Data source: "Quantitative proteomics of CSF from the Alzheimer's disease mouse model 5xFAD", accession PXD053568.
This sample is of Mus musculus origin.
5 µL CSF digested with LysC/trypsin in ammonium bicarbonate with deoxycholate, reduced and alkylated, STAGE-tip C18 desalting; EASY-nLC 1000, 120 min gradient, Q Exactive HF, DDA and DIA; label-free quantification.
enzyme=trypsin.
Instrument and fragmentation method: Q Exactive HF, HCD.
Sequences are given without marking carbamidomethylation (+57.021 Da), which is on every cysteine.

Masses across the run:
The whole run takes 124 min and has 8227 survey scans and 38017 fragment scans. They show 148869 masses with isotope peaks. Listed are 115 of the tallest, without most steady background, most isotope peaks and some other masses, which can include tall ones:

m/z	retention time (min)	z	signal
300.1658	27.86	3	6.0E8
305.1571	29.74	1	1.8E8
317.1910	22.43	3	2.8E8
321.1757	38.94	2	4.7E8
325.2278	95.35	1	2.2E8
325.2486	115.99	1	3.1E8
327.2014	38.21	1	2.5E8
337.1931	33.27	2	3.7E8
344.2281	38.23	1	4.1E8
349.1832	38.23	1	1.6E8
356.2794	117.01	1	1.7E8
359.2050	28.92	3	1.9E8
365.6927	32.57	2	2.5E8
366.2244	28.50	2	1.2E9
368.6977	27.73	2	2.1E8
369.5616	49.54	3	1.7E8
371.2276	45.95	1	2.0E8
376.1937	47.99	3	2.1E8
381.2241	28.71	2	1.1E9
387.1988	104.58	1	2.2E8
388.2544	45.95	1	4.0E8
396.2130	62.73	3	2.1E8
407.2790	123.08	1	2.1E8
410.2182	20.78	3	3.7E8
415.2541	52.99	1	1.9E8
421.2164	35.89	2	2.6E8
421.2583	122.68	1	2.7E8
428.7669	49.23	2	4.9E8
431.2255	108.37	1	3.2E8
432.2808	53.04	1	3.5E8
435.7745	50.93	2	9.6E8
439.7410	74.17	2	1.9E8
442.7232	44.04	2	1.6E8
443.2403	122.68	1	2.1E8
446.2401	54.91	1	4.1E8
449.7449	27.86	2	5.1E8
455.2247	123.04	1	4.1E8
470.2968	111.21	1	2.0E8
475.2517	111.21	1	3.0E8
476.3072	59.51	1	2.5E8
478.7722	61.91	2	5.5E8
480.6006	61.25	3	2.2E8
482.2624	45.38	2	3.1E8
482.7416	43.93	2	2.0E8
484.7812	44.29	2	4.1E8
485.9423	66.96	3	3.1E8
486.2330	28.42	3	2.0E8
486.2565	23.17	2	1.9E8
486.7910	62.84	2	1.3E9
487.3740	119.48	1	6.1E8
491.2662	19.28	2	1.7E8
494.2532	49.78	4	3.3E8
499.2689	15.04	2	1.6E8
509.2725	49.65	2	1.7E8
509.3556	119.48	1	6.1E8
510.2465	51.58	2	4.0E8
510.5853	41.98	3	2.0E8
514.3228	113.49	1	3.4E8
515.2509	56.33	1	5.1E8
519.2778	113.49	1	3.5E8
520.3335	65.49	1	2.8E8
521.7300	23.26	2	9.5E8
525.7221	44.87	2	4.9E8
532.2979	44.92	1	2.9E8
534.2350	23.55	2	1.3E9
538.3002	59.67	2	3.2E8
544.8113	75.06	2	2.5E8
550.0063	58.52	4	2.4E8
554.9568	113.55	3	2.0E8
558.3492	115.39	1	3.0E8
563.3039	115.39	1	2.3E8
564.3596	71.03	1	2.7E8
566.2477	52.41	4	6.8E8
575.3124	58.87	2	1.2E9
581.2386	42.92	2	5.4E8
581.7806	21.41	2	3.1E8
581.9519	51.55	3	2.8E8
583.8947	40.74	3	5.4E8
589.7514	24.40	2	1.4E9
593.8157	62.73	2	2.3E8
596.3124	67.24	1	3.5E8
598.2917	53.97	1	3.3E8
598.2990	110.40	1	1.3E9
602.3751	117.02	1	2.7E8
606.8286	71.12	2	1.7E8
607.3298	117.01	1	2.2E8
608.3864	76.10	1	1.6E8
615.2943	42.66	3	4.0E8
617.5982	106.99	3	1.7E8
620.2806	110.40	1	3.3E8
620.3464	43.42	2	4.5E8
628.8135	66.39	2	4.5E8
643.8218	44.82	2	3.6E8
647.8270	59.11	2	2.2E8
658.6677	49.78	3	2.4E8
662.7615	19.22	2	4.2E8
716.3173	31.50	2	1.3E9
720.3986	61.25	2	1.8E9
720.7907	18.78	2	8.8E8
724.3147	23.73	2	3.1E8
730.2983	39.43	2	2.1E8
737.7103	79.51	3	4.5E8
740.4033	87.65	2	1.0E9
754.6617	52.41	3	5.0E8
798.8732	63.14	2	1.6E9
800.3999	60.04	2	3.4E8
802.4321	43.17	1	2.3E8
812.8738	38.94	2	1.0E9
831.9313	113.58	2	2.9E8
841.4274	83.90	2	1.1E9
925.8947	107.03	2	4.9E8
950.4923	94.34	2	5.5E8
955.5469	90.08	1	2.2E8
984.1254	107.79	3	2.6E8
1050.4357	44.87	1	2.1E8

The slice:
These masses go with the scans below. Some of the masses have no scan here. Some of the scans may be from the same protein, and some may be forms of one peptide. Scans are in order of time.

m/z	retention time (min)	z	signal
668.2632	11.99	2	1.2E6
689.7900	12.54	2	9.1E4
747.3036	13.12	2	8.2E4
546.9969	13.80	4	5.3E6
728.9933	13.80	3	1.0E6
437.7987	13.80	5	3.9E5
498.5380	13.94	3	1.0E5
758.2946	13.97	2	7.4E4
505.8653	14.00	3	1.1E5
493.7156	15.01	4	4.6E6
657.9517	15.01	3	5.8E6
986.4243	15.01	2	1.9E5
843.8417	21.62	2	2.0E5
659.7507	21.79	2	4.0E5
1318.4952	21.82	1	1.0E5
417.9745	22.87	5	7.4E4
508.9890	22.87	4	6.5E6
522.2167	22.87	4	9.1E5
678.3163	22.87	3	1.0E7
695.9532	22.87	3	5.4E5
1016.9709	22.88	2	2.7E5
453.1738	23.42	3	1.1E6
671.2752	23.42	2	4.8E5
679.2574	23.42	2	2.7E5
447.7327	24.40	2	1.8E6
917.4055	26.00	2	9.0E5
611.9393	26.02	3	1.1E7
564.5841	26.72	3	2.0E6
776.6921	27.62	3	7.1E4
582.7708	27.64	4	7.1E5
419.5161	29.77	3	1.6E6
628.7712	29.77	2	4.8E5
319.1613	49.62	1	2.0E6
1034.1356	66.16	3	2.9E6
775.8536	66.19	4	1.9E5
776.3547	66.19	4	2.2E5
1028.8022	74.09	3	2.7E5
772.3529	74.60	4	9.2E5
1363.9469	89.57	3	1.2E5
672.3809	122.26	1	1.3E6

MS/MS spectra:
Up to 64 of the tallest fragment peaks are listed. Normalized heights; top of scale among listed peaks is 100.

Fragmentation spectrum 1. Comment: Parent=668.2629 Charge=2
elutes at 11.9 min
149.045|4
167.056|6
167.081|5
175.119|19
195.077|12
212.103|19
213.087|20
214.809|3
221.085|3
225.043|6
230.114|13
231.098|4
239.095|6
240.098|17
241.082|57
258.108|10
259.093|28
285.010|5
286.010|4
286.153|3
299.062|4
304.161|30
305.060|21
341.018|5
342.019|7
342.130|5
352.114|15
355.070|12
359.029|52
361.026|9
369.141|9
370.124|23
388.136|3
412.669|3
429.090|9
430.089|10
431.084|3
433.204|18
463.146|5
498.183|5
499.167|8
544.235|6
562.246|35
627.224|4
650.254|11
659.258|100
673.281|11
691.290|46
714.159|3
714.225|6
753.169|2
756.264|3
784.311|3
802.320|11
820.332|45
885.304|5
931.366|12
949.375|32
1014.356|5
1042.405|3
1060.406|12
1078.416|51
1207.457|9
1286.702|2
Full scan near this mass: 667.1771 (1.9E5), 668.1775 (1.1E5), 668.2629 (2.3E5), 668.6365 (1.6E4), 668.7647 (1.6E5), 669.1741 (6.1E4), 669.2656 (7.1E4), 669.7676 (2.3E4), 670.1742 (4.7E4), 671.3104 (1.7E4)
Annotation:
175.12,y1
304.16,y2
433.20,y3
562.25,y4
691.29,y5
820.33,y6
949.38,y7
1078.42,y8
1207.46,y9
258.11,b2
286.15,y2-H2O
544.24,y4-H2O
673.28,y5-H2O
802.32,y6-H2O
931.37,y7-H2O
1060.41,y8-H2O
240.10,b2-H2O
241.08,b2-NH3
369.14,b3-H2O
370.12,b3-NH3
498.18,b4-H2O
499.17,b4-NH3
627.22,b5-H2O
756.26,b6-H2O
885.30,b7-H2O
1014.36,b8-H2O
230.11,a2
659.26,prec-H2O(2+)
231.10,internal EE-CO
259.09,internal EE
388.14,internal EEE
Assignment: QEEEEEEEER [99%]
From: Chromogranin-A (Chga, P26339)

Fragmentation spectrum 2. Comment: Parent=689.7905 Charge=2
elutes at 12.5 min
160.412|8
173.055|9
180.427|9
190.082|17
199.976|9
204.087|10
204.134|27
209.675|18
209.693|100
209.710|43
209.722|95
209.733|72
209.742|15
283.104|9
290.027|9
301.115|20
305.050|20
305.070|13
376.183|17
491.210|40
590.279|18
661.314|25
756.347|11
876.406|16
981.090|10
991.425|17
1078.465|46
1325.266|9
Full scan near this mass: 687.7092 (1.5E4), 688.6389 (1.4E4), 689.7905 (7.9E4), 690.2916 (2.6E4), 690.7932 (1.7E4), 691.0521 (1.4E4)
Annotation:
204.13,y2
376.18,y4
491.21,y5
590.28,y6
661.31,y7
876.41,y9
991.43,y10
1078.47,y11
173.06,b2
301.12,b3
283.10,b3-H2O
Assignment: DGQSDSQAVDGDGK [99%]
From: Chromogranin-A (Chga, P26339)

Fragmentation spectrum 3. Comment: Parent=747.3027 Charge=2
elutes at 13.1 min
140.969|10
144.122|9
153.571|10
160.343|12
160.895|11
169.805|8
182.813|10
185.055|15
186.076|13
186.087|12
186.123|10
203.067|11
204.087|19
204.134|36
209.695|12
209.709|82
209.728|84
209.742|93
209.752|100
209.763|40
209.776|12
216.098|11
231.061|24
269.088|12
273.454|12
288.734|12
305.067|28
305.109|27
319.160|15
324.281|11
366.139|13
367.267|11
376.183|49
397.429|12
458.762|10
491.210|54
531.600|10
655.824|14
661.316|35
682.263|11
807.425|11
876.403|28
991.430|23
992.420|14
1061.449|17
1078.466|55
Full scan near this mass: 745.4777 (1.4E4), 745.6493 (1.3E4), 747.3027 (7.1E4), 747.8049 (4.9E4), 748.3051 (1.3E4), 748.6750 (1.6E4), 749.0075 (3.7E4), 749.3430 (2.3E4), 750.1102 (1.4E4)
Relative to scan 2, this peptide measures about 115.02 Da heavier. The peaks in common include that scan's y2, y4, y5, y7, y9, y10 and y11.
Annotation:
204.13,y2
319.16,y3
376.18,y4
491.21,y5
661.32,y7
876.40,y9
991.43,y10
1078.47,y11
231.06,b2
186.12,y2-H2O
203.07,a2
Assignment: DDGQSDSQAVDGDGK [99%]
From: Chromogranin-A (Chga, P26339)

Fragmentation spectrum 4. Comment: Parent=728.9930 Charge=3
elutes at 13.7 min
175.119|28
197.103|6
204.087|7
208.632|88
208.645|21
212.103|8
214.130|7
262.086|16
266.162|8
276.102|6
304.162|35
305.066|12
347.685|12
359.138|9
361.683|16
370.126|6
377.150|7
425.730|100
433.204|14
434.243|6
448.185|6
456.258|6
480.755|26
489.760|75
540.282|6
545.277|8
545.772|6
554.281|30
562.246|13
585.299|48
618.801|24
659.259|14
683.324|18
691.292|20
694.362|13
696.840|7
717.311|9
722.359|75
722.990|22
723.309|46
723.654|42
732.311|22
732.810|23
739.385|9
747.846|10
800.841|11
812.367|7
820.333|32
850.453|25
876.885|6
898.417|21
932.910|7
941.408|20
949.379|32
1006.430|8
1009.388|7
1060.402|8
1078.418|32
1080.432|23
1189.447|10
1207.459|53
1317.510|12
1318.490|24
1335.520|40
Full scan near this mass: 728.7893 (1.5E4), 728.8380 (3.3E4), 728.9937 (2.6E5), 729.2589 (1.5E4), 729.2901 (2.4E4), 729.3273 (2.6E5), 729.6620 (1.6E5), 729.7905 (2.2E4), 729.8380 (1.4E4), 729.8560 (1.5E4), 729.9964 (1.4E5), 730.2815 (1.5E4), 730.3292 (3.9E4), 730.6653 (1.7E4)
Relative to scan 1, the neutral mass is about 849.45 Da heavier. Recurring here: scan 1's y2, y3, y4, y5, y6, y7, y8 and y9.
Annotation:
175.12,y1
304.16,y2
433.20,y3
562.25,y4
691.29,y5
820.33,y6
949.38,y7
1078.42,y8
1207.46,y9
1335.52,y10
732.31,y11(2+)
800.84,y12(2+)
214.13,b2
456.26,b4
585.30,b5
722.36,b6
361.68,b6(2+)
850.45,b7
425.73,b7(2+)
489.76,b8(2+)
554.28,b9(2+)
618.80,b10(2+)
683.32,b11(2+)
747.85,b12(2+)
812.37,b13(2+)
876.89,b14(2+)
941.41,b15(2+)
1060.40,y8-H2O
1189.45,y9-H2O
1317.51,y10-H2O
1318.49,y10-NH3
659.26,y10-H2O(2+)
197.10,b2-NH3
480.76,b8-H2O(2+)
545.28,b9-H2O(2+)
545.77,b9-NH3(2+)
694.36,a6
722.99,prec-H2O(3+)
266.16,internal HK
732.81,y11(2+)+i
Assignment: GRELEHKQEEEEEEEER [99%]
From: Chromogranin-A (Chga, P26339)

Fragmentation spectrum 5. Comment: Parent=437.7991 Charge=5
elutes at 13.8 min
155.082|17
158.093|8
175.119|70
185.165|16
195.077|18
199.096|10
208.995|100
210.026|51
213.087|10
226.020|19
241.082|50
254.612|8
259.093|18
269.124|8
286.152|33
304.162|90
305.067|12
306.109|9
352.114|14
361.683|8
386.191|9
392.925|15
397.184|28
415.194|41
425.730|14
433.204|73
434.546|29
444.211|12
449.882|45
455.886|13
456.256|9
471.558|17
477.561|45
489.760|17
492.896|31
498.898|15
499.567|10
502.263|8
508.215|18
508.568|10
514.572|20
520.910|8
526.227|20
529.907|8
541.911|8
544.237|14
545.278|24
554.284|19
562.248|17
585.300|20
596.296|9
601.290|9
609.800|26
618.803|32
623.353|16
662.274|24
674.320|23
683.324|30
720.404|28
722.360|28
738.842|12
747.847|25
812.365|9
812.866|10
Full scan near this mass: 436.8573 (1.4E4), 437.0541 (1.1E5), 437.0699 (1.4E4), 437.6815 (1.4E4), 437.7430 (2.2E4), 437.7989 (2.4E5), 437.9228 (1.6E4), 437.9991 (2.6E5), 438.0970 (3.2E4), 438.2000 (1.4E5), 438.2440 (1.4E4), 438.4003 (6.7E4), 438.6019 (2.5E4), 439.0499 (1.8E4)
Same neutral mass as scan 4, at another charge and at about the same time. The peaks in common include that scan's b10(2+), b11(2+), b12(2+), b13(2+), y1, y2, y3 and y4.
Annotation:
175.12,y1
304.16,y2
433.20,y3
562.25,y4
456.26,b4
585.30,b5
722.36,b6
361.68,b6(2+)
425.73,b7(2+)
489.76,b8(2+)
554.28,b9(2+)
618.80,b10(2+)
683.32,b11(2+)
455.89,b11(3+)
747.85,b12(2+)
498.90,b12(3+)
812.37,b13(2+)
541.91,b13(3+)
158.09,y1-NH3
286.15,y2-H2O
415.19,y3-H2O
544.24,y4-H2O
545.28,b9-H2O(2+)
609.80,b10-H2O(2+)
674.32,b11-H2O(2+)
738.84,b12-H2O(2+)
241.08,internal EE-H2O
259.09,internal EE
812.87,b13(2+)+i
Assignment: GRELEHKQEEEEEEEER [99%]
From: Chromogranin-A (Chga, P26339)

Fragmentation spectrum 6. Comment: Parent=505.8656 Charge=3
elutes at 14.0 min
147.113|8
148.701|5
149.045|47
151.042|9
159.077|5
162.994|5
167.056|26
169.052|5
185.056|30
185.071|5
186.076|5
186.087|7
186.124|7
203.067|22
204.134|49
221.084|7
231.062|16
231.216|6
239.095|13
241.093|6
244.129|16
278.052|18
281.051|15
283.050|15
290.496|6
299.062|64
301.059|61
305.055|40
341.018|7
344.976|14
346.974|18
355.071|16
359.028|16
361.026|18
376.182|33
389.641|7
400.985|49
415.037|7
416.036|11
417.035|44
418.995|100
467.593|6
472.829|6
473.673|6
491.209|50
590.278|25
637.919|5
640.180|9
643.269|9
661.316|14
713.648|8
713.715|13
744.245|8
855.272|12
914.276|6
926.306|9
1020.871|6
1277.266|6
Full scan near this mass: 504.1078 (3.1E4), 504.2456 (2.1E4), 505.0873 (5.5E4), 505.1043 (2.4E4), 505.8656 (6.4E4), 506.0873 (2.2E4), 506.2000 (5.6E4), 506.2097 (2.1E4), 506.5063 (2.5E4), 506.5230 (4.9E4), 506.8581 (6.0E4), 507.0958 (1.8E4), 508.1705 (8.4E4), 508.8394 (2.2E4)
Relative to scan 3, the neutral mass is about 21.98 Da heavier. Shared peaks include that scan's b2, y2, y4, y5 and y7.
Annotation:
147.11,y1
204.13,y2
376.18,y4
491.21,y5
590.28,y6
661.32,y7
643.27,y13(2+)
231.06,b2
640.18,b6
855.27,b8
926.31,b9
186.12,y2-H2O
203.07,a2
Assignment: DDGQSDSQAVDGDGK with a sodium ion in place of a proton (+21.982 Da); the site is not settled [90%]
From: Chromogranin-A (Chga, P26339)

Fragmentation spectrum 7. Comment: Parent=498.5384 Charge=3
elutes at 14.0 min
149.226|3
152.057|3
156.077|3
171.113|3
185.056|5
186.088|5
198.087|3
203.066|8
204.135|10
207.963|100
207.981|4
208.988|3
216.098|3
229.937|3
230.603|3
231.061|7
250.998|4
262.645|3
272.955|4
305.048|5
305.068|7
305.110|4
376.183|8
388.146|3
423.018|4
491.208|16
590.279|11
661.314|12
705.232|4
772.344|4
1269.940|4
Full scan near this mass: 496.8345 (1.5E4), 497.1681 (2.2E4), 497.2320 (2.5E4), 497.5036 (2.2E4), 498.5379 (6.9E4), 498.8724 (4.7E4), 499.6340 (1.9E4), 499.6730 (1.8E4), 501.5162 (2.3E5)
The same neutral mass as scan 3, at another charge. Recurring here: scan 3's b2, y2, y4, y5 and y7.
Annotation:
204.14,y2
376.18,y4
491.21,y5
590.28,y6
661.31,y7
231.06,b2
705.23,b7
772.34,y8-NH3
203.07,a2
388.15,internal DGQS
Assignment: DDGQSDSQAVDGDGK [99%]
From: Chromogranin-A (Chga, P26339)

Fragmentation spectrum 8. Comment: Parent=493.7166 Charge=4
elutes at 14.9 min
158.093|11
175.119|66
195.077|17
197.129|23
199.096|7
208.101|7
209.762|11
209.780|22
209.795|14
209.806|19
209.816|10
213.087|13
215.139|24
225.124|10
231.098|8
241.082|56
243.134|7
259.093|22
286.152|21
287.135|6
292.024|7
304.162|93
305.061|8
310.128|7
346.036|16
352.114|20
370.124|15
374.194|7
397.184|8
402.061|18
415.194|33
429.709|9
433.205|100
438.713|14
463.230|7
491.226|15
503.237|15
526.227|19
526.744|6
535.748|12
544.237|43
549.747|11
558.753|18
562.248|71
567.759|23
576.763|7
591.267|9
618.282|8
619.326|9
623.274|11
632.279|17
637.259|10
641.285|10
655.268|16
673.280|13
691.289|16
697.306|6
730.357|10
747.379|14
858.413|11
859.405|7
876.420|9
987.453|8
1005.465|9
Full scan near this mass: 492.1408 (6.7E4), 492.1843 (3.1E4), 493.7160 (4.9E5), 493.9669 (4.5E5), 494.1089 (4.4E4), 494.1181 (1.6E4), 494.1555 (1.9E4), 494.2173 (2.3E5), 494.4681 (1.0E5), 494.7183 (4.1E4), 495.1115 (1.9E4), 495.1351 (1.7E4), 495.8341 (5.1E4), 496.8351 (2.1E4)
Against scan 4, the neutral mass is about 213.12 Da lighter. The peaks in common include scan 4's y1, y2, y3, y4 and y5. Moved by the same mass, divided by the ion's charge: scan 4's b4 to 243.13 (b2 here), b11(2+) to 576.76 (b9(2+) here), b12(2+) to 641.29 (b10(2+) here).
Annotation:
175.12,y1
304.16,y2
433.21,y3
562.25,y4
691.29,y5
243.13,b2
576.76,b9(2+)
641.29,b10(2+)
158.09,y1-NH3
286.15,y2-H2O
287.14,y2-NH3
415.19,y3-H2O
208.10,y3-H2O(2+)
544.24,y4-H2O
673.28,y5-H2O
225.12,b2-H2O
491.23,b4-H2O
619.33,b5-H2O
747.38,b6-H2O
374.19,b6-H2O(2+)
876.42,b7-H2O
438.71,b7-H2O(2+)
1005.47,b8-H2O
503.24,b8-H2O(2+)
567.76,b9-H2O(2+)
632.28,b10-H2O(2+)
215.14,a2
231.10,internal EE-CO
241.08,internal EE-H2O
259.09,internal EE
Assignment: ELEHKQEEEEEEEER [99%]
From: Chromogranin-A (Chga, P26339)

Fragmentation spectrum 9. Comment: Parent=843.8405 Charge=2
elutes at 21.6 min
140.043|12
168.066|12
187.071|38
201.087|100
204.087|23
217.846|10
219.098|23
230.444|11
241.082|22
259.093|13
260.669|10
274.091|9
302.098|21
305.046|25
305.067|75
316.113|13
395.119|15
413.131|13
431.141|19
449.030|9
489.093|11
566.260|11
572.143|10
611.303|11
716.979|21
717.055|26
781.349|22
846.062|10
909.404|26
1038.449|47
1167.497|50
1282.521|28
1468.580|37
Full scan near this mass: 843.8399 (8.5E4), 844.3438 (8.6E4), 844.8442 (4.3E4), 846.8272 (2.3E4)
Annotation:
219.10,y2
187.07,b2
566.26,b5
781.35,b7
909.40,b8
1038.45,b9
1167.50,b10
1282.52,b11
1468.58,b13
201.09,y2-H2O
241.08,internal EE-H2O
259.09,internal EE
302.10,internal EDG
316.11,internal GEE
431.14,internal EEDG
Assignment: GELEHSQQEEDGEEA [99%]
From: Chromogranin-A (Chga, P26339)

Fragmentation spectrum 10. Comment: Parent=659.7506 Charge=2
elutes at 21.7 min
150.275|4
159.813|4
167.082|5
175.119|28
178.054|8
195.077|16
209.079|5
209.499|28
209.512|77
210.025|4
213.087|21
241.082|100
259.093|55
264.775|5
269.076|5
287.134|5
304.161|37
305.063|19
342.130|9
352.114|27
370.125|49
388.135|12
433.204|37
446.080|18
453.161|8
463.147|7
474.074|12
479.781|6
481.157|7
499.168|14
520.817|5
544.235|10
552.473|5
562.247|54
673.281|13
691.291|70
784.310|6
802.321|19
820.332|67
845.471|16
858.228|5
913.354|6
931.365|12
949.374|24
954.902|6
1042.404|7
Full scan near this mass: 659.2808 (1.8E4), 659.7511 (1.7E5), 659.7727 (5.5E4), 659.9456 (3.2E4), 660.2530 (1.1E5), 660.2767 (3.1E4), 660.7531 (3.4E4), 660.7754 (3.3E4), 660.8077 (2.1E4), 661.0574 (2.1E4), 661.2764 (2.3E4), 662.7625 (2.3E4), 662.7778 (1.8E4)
Against scan 1, this peptide measures about 17.02 Da lighter. The peaks in common include scan 1's y1, y2, y3, y4, y5, y6 and y7. Shifted by that mass: scan 1's b2 to 241.08.
Annotation:
175.12,y1
304.16,y2
433.20,y3
562.25,y4
691.29,y5
820.33,y6
949.37,y7
241.08,b2
370.13,b3
499.17,b4
287.13,y2-NH3
544.24,y4-H2O
673.28,y5-H2O
802.32,y6-H2O
931.37,y7-H2O
352.11,b3-H2O
481.16,b4-H2O
213.09,a2
342.13,a3
259.09,internal EE
388.14,internal EEE
Assignment: [Gln->pyro-Glu]-QEEEEEEEER [99%]
From: Chromogranin-A (Chga, P26339)

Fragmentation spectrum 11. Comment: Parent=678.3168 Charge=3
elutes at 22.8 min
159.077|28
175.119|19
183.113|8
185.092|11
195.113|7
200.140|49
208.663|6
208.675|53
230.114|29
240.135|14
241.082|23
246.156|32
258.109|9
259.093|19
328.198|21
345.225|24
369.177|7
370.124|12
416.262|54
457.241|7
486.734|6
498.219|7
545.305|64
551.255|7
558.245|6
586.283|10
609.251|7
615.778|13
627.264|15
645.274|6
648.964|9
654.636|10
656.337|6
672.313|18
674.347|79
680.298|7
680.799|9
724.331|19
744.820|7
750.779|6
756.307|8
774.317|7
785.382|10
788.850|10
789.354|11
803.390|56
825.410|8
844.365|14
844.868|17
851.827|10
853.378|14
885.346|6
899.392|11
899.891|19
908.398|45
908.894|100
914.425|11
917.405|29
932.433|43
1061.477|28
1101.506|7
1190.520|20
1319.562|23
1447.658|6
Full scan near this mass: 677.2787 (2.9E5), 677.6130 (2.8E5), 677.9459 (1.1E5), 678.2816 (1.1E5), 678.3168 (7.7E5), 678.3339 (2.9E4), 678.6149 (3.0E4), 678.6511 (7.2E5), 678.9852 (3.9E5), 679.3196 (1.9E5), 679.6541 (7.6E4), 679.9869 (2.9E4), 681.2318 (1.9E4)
Annotation:
175.12,y1
246.16,y2
345.23,y3
416.26,y4
545.31,y5
674.35,y6
803.39,y7
932.43,y8
1061.48,y9
1190.52,y10
1319.56,y11
1447.66,y12
724.33,y12(2+)
788.85,y13(2+)
853.38,y14(2+)
917.41,y15(2+)
654.64,y16(3+)
200.14,b2
328.20,b3
457.24,b4
586.28,b5
486.73,b8(2+)
1101.51,b9
551.26,b9(2+)
615.78,b10(2+)
680.30,b11(2+)
744.82,b12(2+)
844.87,b14(2+)
656.34,y6-H2O
785.38,y7-H2O
914.43,y8-H2O
844.37,y14-H2O(2+)
908.40,y15-H2O(2+)
908.89,y15-NH3(2+)
183.11,b2-NH3
825.41,b7-H2O
672.31,prec-H2O(3+)
230.11,internal QE-CO
241.08,internal EE-H2O
258.11,internal QE
259.09,internal EE
680.80,b11(2+)+i
789.35,y13(2+)+i
Assignment: AKQEEKEEEEEEEAVAR [99%]
From: Chromogranin-A (Chga, P26339)

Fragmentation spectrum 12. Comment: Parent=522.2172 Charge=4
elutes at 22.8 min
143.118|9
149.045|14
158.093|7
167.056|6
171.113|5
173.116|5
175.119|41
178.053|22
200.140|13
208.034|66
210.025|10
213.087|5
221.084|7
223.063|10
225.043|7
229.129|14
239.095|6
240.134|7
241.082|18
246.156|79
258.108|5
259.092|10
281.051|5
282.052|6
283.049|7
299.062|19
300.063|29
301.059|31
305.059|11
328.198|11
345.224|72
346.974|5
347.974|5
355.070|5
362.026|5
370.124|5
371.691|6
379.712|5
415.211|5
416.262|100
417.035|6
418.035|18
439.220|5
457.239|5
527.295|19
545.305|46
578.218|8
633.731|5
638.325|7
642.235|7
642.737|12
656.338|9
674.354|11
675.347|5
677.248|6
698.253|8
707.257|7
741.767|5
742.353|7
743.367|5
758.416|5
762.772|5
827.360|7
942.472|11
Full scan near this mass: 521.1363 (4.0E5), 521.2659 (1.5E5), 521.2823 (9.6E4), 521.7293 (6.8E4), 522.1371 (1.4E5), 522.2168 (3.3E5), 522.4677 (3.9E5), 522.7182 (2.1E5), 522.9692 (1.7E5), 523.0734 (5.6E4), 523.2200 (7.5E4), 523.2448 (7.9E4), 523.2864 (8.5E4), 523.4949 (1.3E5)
Against scan 11, this peptide measures about 52.91 Da heavier. Shared peaks include scan 11's b3, b4, y1, y2, y3, y4, y5 and y6. Shifted by that mass, divided by the ion's charge: scan 11's b10(2+) to 642.24.
Annotation:
175.12,y1
246.16,y2
345.22,y3
173.12,y3(2+)
416.26,y4
545.31,y5
674.35,y6
200.14,b2
328.20,b3
457.24,b4
642.24,b10(2+)
158.09,y1-NH3
229.13,y2-NH3
527.30,y5-H2O
656.34,y6-H2O
143.12,internal AV-CO
171.11,internal AV
241.08,internal EE-H2O
258.11,internal QE
259.09,internal EE
Assignment: AKQEEKEEEEEEEAVAR and an iron(III) ion in place of three protons (+52.911 Da), position not fixed by the fragments [90%]
From: Chromogranin-A (Chga, P26339)

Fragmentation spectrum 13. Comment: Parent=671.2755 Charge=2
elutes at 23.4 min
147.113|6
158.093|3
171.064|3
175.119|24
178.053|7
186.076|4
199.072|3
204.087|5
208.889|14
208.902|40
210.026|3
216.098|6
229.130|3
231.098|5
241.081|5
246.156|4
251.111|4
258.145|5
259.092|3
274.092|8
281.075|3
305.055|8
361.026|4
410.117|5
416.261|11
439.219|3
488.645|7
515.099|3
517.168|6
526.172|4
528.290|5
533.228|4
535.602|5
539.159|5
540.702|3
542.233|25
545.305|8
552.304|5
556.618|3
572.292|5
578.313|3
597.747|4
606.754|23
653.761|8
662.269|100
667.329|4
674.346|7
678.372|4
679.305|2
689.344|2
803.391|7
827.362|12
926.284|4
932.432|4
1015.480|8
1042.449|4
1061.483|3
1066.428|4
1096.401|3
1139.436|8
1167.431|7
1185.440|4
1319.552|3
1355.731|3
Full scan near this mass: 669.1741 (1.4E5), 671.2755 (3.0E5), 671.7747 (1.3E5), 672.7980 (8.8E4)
Relative to scan 11, this peptide measures about 691.39 Da lighter. The peaks in common include scan 11's y1, y2, y4, y5, y6, y7, y8 and y9. Moved by the same mass: that scan's b9 to 410.12 (b3 here).
Annotation:
175.12,y1
246.16,y2
416.26,y4
545.31,y5
674.35,y6
803.39,y7
932.43,y8
1061.48,y9
281.08,b2
410.12,b3
539.16,b4
926.28,b7
1096.40,b9
1167.43,b10
158.09,y1-NH3
229.13,y2-NH3
1139.44,a10
662.27,prec-H2O(2+)
Assignment: EEEEEEEAVAR, carrying a sodium ion in place of a proton (+21.982 Da) at an undetermined site [90%]
From: Chromogranin-A (Chga, P26339)

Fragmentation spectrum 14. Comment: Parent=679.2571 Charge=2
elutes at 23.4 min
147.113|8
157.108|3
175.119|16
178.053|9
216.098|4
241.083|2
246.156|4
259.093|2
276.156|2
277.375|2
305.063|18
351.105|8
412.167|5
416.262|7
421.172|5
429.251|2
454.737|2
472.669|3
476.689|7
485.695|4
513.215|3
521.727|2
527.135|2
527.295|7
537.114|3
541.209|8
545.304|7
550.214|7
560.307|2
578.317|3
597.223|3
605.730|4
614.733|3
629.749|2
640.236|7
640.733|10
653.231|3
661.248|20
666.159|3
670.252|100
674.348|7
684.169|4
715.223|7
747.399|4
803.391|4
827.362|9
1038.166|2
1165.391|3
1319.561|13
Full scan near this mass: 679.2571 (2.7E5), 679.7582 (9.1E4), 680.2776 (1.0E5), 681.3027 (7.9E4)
Compared with scan 13, this peptide measures about 15.96 Da heavier. Recurring here: that scan's y1, y2, y4, y5, y6 and y7.
Annotation:
175.12,y1
246.16,y2
416.26,y4
545.30,y5
674.35,y6
803.39,y7
550.21,y9(2+)
614.73,y10(2+)
259.09,b2
684.17,b5
157.11,y1-H2O
527.30,y5-H2O
541.21,y9-H2O(2+)
605.73,y10-H2O(2+)
241.08,b2-H2O
537.11,b4-H2O
666.16,b5-H2O
1165.39,b10-H2O
670.25,prec-H2O(2+)
Assignment: EEEEEEEAVAR + a calcium ion in place of two protons (+37.947 Da) (site open) [90%]
From: Chromogranin-A (Chga, P26339)

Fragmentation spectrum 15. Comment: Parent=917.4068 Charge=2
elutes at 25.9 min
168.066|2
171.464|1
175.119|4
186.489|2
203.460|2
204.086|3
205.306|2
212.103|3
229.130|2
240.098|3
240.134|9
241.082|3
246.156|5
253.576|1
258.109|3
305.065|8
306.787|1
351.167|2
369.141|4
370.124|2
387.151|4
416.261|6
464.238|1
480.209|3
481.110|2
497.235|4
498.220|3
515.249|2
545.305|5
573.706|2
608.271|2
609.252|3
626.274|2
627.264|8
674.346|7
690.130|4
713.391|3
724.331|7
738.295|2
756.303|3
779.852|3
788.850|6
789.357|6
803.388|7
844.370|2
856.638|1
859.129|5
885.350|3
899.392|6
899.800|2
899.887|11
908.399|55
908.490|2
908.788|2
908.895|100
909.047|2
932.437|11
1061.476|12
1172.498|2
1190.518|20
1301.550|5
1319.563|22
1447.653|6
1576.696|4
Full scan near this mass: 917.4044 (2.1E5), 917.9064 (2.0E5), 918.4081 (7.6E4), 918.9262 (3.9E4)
Relative to scan 11, this peptide measures about 199.13 Da lighter. The peaks in common include that scan's y7, y8, y9, y10, y11, y12, y12(2+) and y13(2+). Moved by the same mass: scan 11's b4 to 258.11 (b2 here), b5 to 387.15 (b3 here).
Annotation:
175.12,y1
246.16,y2
416.26,y4
545.31,y5
674.35,y6
803.39,y7
932.44,y8
1061.48,y9
1190.52,y10
1319.56,y11
1447.65,y12
724.33,y12(2+)
1576.70,y13
788.85,y13(2+)
258.11,b2
387.15,b3
515.25,b4
229.13,y2-NH3
1172.50,y10-H2O
1301.55,y11-H2O
779.85,y13-H2O(2+)
844.37,y14-H2O(2+)
240.10,b2-H2O
241.08,b2-NH3
369.14,b3-H2O
370.12,b3-NH3
497.24,b4-H2O
498.22,b4-NH3
626.27,b5-H2O
627.26,b5-NH3
756.30,b6-NH3
885.35,b7-NH3
908.40,prec-H2O(2+)
908.90,prec-NH3(2+)
789.36,y13(2+)+i
Assignment: QEEKEEEEEEEAVAR [99%]
From: Chromogranin-A (Chga, P26339)

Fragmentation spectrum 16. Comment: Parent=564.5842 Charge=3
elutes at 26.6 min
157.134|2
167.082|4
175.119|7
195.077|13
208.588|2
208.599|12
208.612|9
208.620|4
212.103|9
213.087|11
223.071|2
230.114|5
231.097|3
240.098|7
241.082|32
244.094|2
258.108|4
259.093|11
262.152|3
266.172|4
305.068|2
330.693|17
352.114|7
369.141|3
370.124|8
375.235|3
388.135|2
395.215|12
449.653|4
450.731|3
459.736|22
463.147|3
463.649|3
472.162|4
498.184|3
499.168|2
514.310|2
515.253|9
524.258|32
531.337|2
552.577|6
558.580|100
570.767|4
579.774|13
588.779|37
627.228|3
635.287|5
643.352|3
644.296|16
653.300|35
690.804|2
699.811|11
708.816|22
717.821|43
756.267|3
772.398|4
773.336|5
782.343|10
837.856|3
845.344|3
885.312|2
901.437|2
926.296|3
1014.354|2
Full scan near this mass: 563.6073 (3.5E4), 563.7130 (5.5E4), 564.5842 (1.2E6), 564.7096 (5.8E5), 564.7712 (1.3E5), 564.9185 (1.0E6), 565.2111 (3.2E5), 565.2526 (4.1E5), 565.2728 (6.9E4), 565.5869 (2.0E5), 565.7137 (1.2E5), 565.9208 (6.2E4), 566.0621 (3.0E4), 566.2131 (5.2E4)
Annotation:
175.12,y1
262.15,y2
375.24,y3
531.34,y4
266.17,y4(2+)
330.69,y5(2+)
395.22,y6(2+)
459.74,y7(2+)
524.26,y8(2+)
588.78,y9(2+)
653.30,y10(2+)
717.82,y11(2+)
782.34,y12(2+)
258.11,b2
514.31,y4-NH3
643.35,y5-NH3
772.40,y6-NH3
901.44,y7-NH3
450.73,y7-H2O(2+)
515.25,y8-H2O(2+)
579.77,y9-H2O(2+)
644.30,y10-H2O(2+)
708.82,y11-H2O(2+)
773.34,y12-H2O(2+)
240.10,b2-H2O
241.08,b2-NH3
369.14,b3-H2O
370.12,b3-NH3
498.18,b4-H2O
499.17,b4-NH3
627.23,b5-H2O
756.27,b6-H2O
885.31,b7-H2O
1014.35,b8-H2O
230.11,a2
558.58,prec-H2O(3+)
231.10,internal EE-CO
259.09,internal EE
388.14,internal EEE
Assignment: QEEEEEEEERLSR [99%]
From: Chromogranin-A (Chga, P26339)

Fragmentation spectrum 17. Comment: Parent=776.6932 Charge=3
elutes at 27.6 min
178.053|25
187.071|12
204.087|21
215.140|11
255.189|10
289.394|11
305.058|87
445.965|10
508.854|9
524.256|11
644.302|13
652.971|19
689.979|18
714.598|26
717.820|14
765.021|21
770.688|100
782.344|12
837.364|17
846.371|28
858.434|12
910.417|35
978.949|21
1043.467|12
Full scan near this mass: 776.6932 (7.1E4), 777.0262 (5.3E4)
Relative to scan 16, the neutral mass is about 636.33 Da heavier. Shared peaks include scan 16's y8(2+), y11(2+) and y12(2+).
Annotation:
524.26,y8(2+)
717.82,y11(2+)
782.34,y12(2+)
846.37,y13(2+)
910.42,y14(2+)
978.95,y15(2+)
652.97,y15(3+)
1043.47,y16(2+)
837.36,y13-H2O(2+)
215.14,a2
770.69,prec-H2O(3+)
Assignment: ELEHKQEEEEEEEERLSR [90%]
From: Chromogranin-A (Chga, P26339)

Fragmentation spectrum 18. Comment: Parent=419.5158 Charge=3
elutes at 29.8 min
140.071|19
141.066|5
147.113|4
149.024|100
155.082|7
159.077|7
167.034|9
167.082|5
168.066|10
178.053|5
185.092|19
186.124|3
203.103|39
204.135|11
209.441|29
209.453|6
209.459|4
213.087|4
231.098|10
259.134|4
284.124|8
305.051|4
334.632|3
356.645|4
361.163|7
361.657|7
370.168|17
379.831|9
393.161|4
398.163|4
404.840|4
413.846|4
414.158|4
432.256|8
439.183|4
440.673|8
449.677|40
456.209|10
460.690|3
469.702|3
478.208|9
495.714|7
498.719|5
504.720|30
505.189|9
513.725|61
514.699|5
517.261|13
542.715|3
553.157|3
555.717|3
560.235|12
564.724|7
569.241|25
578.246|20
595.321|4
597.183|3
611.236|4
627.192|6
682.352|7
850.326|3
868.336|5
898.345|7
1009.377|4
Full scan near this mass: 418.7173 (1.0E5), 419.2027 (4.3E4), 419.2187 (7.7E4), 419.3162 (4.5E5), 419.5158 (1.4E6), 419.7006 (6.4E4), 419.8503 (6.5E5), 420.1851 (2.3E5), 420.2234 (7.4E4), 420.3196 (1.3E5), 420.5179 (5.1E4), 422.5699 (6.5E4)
Annotation:
147.11,y1
204.14,y2
517.26,y5
259.13,y5(2+)
478.21,y9(2+)
513.73,y10(2+)
578.25,y11(2+)
231.10,b2
627.19,b6
186.12,y2-H2O
504.72,y10-H2O(2+)
569.24,y11-H2O(2+)
213.09,b2-H2O
284.12,b3-H2O
203.10,a2
Assignment: TEASEALPSEGK plus a calcium ion in place of two protons (+37.947 Da), site not determined [90%]
From: Chromogranin-A (Chga, P26339)

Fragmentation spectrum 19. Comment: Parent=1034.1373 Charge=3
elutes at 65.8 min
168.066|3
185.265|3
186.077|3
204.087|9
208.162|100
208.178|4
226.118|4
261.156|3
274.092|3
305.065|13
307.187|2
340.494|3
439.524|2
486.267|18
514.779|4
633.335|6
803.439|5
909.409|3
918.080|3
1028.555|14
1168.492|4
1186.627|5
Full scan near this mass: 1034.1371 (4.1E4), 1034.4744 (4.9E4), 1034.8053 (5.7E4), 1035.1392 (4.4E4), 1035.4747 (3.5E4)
Annotation:
261.16,y3
486.27,y5
633.34,y6
803.44,y8
1028.56,y10
514.78,y10(2+)
1186.63,y12
909.41,b8
Assignment: GELEHSQQEEDGEEAM[Oxidation]VGTPQGLFPQGGK [90%]
From: Chromogranin-A (Chga, P26339)

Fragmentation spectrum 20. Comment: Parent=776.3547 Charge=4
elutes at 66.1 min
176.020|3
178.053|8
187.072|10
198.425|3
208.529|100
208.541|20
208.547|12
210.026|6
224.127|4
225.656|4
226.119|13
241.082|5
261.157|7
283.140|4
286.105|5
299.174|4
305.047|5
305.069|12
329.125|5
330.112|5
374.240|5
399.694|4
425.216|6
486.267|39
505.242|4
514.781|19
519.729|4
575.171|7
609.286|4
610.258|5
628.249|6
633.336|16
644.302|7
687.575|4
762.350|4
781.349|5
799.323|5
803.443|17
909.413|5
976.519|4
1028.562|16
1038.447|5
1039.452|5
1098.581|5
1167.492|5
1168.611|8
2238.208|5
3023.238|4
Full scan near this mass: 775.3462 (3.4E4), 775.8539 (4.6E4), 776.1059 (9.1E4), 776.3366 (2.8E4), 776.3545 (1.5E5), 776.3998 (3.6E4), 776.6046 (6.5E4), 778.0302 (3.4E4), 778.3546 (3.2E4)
Annotation:
261.16,y3
486.27,y5
633.34,y6
803.44,y8
1028.56,y10
514.78,y10(2+)
187.07,b2
781.35,b7
909.41,b8
1038.45,b9
519.73,b9(2+)
1167.49,b10
799.32,b14(2+)
1168.61,y12-H2O
283.14,internal PQG
299.17,internal QGL
1039.45,b9+i
Assignment: GELEHSQQEEDGEEAM[Oxidation]VGTPQGLFPQGGK with an M+2 precursor [90%]
From: Chromogranin-A (Chga, P26339)

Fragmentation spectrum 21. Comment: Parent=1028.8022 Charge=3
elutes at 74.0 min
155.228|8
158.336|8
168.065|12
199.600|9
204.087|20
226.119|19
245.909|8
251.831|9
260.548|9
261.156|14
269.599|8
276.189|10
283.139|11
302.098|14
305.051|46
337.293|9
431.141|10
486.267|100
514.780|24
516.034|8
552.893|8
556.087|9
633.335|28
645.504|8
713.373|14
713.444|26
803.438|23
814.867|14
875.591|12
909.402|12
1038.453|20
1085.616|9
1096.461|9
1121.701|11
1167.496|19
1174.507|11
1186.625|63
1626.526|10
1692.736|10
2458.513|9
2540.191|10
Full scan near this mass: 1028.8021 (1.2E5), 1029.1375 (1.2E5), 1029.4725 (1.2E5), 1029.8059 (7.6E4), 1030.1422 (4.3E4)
Against scan 19, this peptide measures about 16.01 Da lighter. Shared peaks include that scan's b8, y3, y5, y6, y8, y10(2+) and y12.
Annotation:
261.16,y3
486.27,y5
633.34,y6
803.44,y8
514.78,y10(2+)
1186.63,y12
909.40,b8
1038.45,b9
1167.50,b10
226.12,internal PQ
283.14,internal PQG
302.10,internal EDG
431.14,internal EEDG
Assignment: GELEHSQQEEDGEEAMVGTPQGLFPQGGK [90%]
From: Chromogranin-A (Chga, P26339)

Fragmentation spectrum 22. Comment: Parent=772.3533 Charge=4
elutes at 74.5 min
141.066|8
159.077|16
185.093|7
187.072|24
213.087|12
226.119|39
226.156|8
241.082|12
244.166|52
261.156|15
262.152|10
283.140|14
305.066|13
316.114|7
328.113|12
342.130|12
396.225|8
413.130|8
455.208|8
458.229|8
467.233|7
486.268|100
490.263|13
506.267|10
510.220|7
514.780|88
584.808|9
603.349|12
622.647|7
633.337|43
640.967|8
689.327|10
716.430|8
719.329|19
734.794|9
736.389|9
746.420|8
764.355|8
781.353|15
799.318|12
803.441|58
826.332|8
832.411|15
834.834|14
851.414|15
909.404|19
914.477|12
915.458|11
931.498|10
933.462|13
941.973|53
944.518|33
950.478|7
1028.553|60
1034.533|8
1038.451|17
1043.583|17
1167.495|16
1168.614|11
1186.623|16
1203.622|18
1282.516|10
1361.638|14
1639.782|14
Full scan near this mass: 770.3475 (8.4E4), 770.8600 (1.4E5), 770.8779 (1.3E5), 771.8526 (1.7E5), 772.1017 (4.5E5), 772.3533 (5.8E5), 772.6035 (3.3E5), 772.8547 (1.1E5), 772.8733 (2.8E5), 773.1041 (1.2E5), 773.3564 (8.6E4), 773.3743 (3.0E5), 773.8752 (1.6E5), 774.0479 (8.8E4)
Annotation:
261.16,y3
486.27,y5
633.34,y6
746.42,y7
803.44,y8
931.50,y9
1028.55,y10
514.78,y10(2+)
1186.62,y12
187.07,b2
781.35,b7
909.40,b8
455.21,b8(2+)
1038.45,b9
1167.50,b10
1282.52,b11
734.79,b13(2+)
799.32,b14(2+)
834.83,b15(2+)
914.48,y9-NH3
506.27,y10-NH3(2+)
1168.61,y12-H2O
584.81,y12-H2O(2+)
159.08,a2
226.12,internal PQ
283.14,internal PQG
316.11,internal GEE
396.23,internal PQGL
Assignment: GELEHSQQEEDGEEAMVGTPQGLFPQGGK with an M+2 precursor [99%]
From: Chromogranin-A (Chga, P26339)

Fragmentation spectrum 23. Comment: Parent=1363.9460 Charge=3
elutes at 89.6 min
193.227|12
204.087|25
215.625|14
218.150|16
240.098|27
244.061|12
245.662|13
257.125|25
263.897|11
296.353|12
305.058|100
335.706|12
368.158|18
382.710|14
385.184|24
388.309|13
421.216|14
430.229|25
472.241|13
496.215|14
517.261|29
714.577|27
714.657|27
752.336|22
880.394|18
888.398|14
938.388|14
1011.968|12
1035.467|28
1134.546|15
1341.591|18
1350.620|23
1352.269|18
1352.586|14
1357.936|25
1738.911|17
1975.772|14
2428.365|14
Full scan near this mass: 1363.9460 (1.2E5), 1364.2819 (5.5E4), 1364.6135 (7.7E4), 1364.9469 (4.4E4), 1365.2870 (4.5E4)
Annotation:
218.15,y2
430.23,y4
517.26,y5
888.40,y8
1035.47,y9
1134.55,y10
1350.62,y12
257.13,b2
385.18,b3
240.10,b2-NH3
368.16,b3-NH3
496.22,b4-NH3
752.34,b6-NH3
880.39,b7-NH3
1357.94,prec-NH3(3+)
Assignment: QQQQQQQQQQQEQQHSSFEDELSEVFENQSPDAK with an M+1 precursor [85%]
From: Chromogranin-A (Chga, P26339)

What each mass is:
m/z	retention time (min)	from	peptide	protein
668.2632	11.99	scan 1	QEEEEEEEER	Chga
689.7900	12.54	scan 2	DGQSDSQAVDGDGK	Chga
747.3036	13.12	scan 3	DDGQSDSQAVDGDGK	Chga
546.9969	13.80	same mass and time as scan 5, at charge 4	GRELEHKQEEEEEEEER	Chga
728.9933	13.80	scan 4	GRELEHKQEEEEEEEER	Chga
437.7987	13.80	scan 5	GRELEHKQEEEEEEEER	Chga
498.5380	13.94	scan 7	DDGQSDSQAVDGDGK	Chga
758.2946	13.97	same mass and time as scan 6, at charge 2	DDGQSDSQAVDGDGK with a sodium ion in place of a proton (+21.982 Da) (unlocalised)	Chga
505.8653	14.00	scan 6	DDGQSDSQAVDGDGK with a sodium ion in place of a proton (+21.982 Da) (unlocalised)	Chga
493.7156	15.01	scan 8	ELEHKQEEEEEEEER	Chga
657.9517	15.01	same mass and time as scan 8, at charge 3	ELEHKQEEEEEEEER	Chga
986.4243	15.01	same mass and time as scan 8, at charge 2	ELEHKQEEEEEEEER	Chga
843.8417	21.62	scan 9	GELEHSQQEEDGEEA	Chga
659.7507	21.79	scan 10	[Gln->pyro-Glu]-QEEEEEEEER	Chga
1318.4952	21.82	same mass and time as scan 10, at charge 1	[Gln->pyro-Glu]-QEEEEEEEER	Chga
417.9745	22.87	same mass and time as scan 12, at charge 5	AKQEEKEEEEEEEAVAR with an iron(III) ion in place of three protons (+52.911 Da); the site is not settled	Chga
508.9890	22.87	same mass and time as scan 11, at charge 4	AKQEEKEEEEEEEAVAR	Chga
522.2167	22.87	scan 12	AKQEEKEEEEEEEAVAR with an iron(III) ion in place of three protons (+52.911 Da) (unlocalised)	Chga
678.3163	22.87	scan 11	AKQEEKEEEEEEEAVAR	Chga
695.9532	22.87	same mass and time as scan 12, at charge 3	AKQEEKEEEEEEEAVAR and an iron(III) ion in place of three protons (+52.911 Da), position not fixed by the fragments	Chga
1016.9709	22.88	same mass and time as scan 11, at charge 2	AKQEEKEEEEEEEAVAR	Chga
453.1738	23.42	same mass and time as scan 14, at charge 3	EEEEEEEAVAR with a calcium ion in place of two protons (+37.947 Da) (unlocalised)	Chga
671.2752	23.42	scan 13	EEEEEEEAVAR plus a sodium ion in place of a proton (+21.982 Da), site not determined	Chga
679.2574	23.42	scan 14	EEEEEEEAVAR plus a calcium ion in place of two protons (+37.947 Da), site not determined	Chga
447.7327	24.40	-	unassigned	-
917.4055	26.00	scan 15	QEEKEEEEEEEAVAR	Chga
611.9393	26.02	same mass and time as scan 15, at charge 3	QEEKEEEEEEEAVAR	Chga
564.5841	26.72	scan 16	QEEEEEEEERLSR	Chga
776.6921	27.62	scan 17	ELEHKQEEEEEEEERLSR	Chga
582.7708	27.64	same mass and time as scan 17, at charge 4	ELEHKQEEEEEEEERLSR	Chga
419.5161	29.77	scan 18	TEASEALPSEGK plus a calcium ion in place of two protons (+37.947 Da), site not determined	Chga
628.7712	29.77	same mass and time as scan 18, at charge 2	TEASEALPSEGK and a calcium ion in place of two protons (+37.947 Da), position not fixed by the fragments	Chga
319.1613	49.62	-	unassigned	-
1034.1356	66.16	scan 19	GELEHSQQEEDGEEAM[Oxidation]VGTPQGLFPQGGK	Chga
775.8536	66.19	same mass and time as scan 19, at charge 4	GELEHSQQEEDGEEAM[Oxidation]VGTPQGLFPQGGK	Chga
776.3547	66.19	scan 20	GELEHSQQEEDGEEAM[Oxidation]VGTPQGLFPQGGK with an M+2 precursor	Chga
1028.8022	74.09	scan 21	GELEHSQQEEDGEEAMVGTPQGLFPQGGK	Chga
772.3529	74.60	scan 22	GELEHSQQEEDGEEAMVGTPQGLFPQGGK with an M+2 precursor	Chga
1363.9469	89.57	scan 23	QQQQQQQQQQQEQQHSSFEDELSEVFENQSPDAK with an M+1 precursor	Chga
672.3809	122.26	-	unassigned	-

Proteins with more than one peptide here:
- Scans 1, 2, 3, 4, 5, 6, 7, 8, 9, 10, 11, 12, 13, 14, 15, 16, 17, 18, 19, 20, 21, 22 and 23: 14 peptides of Chromogranin-A (Chga, P26339). These scans cover residues 103-136, 233-249 and 276-351 of its 463 residues.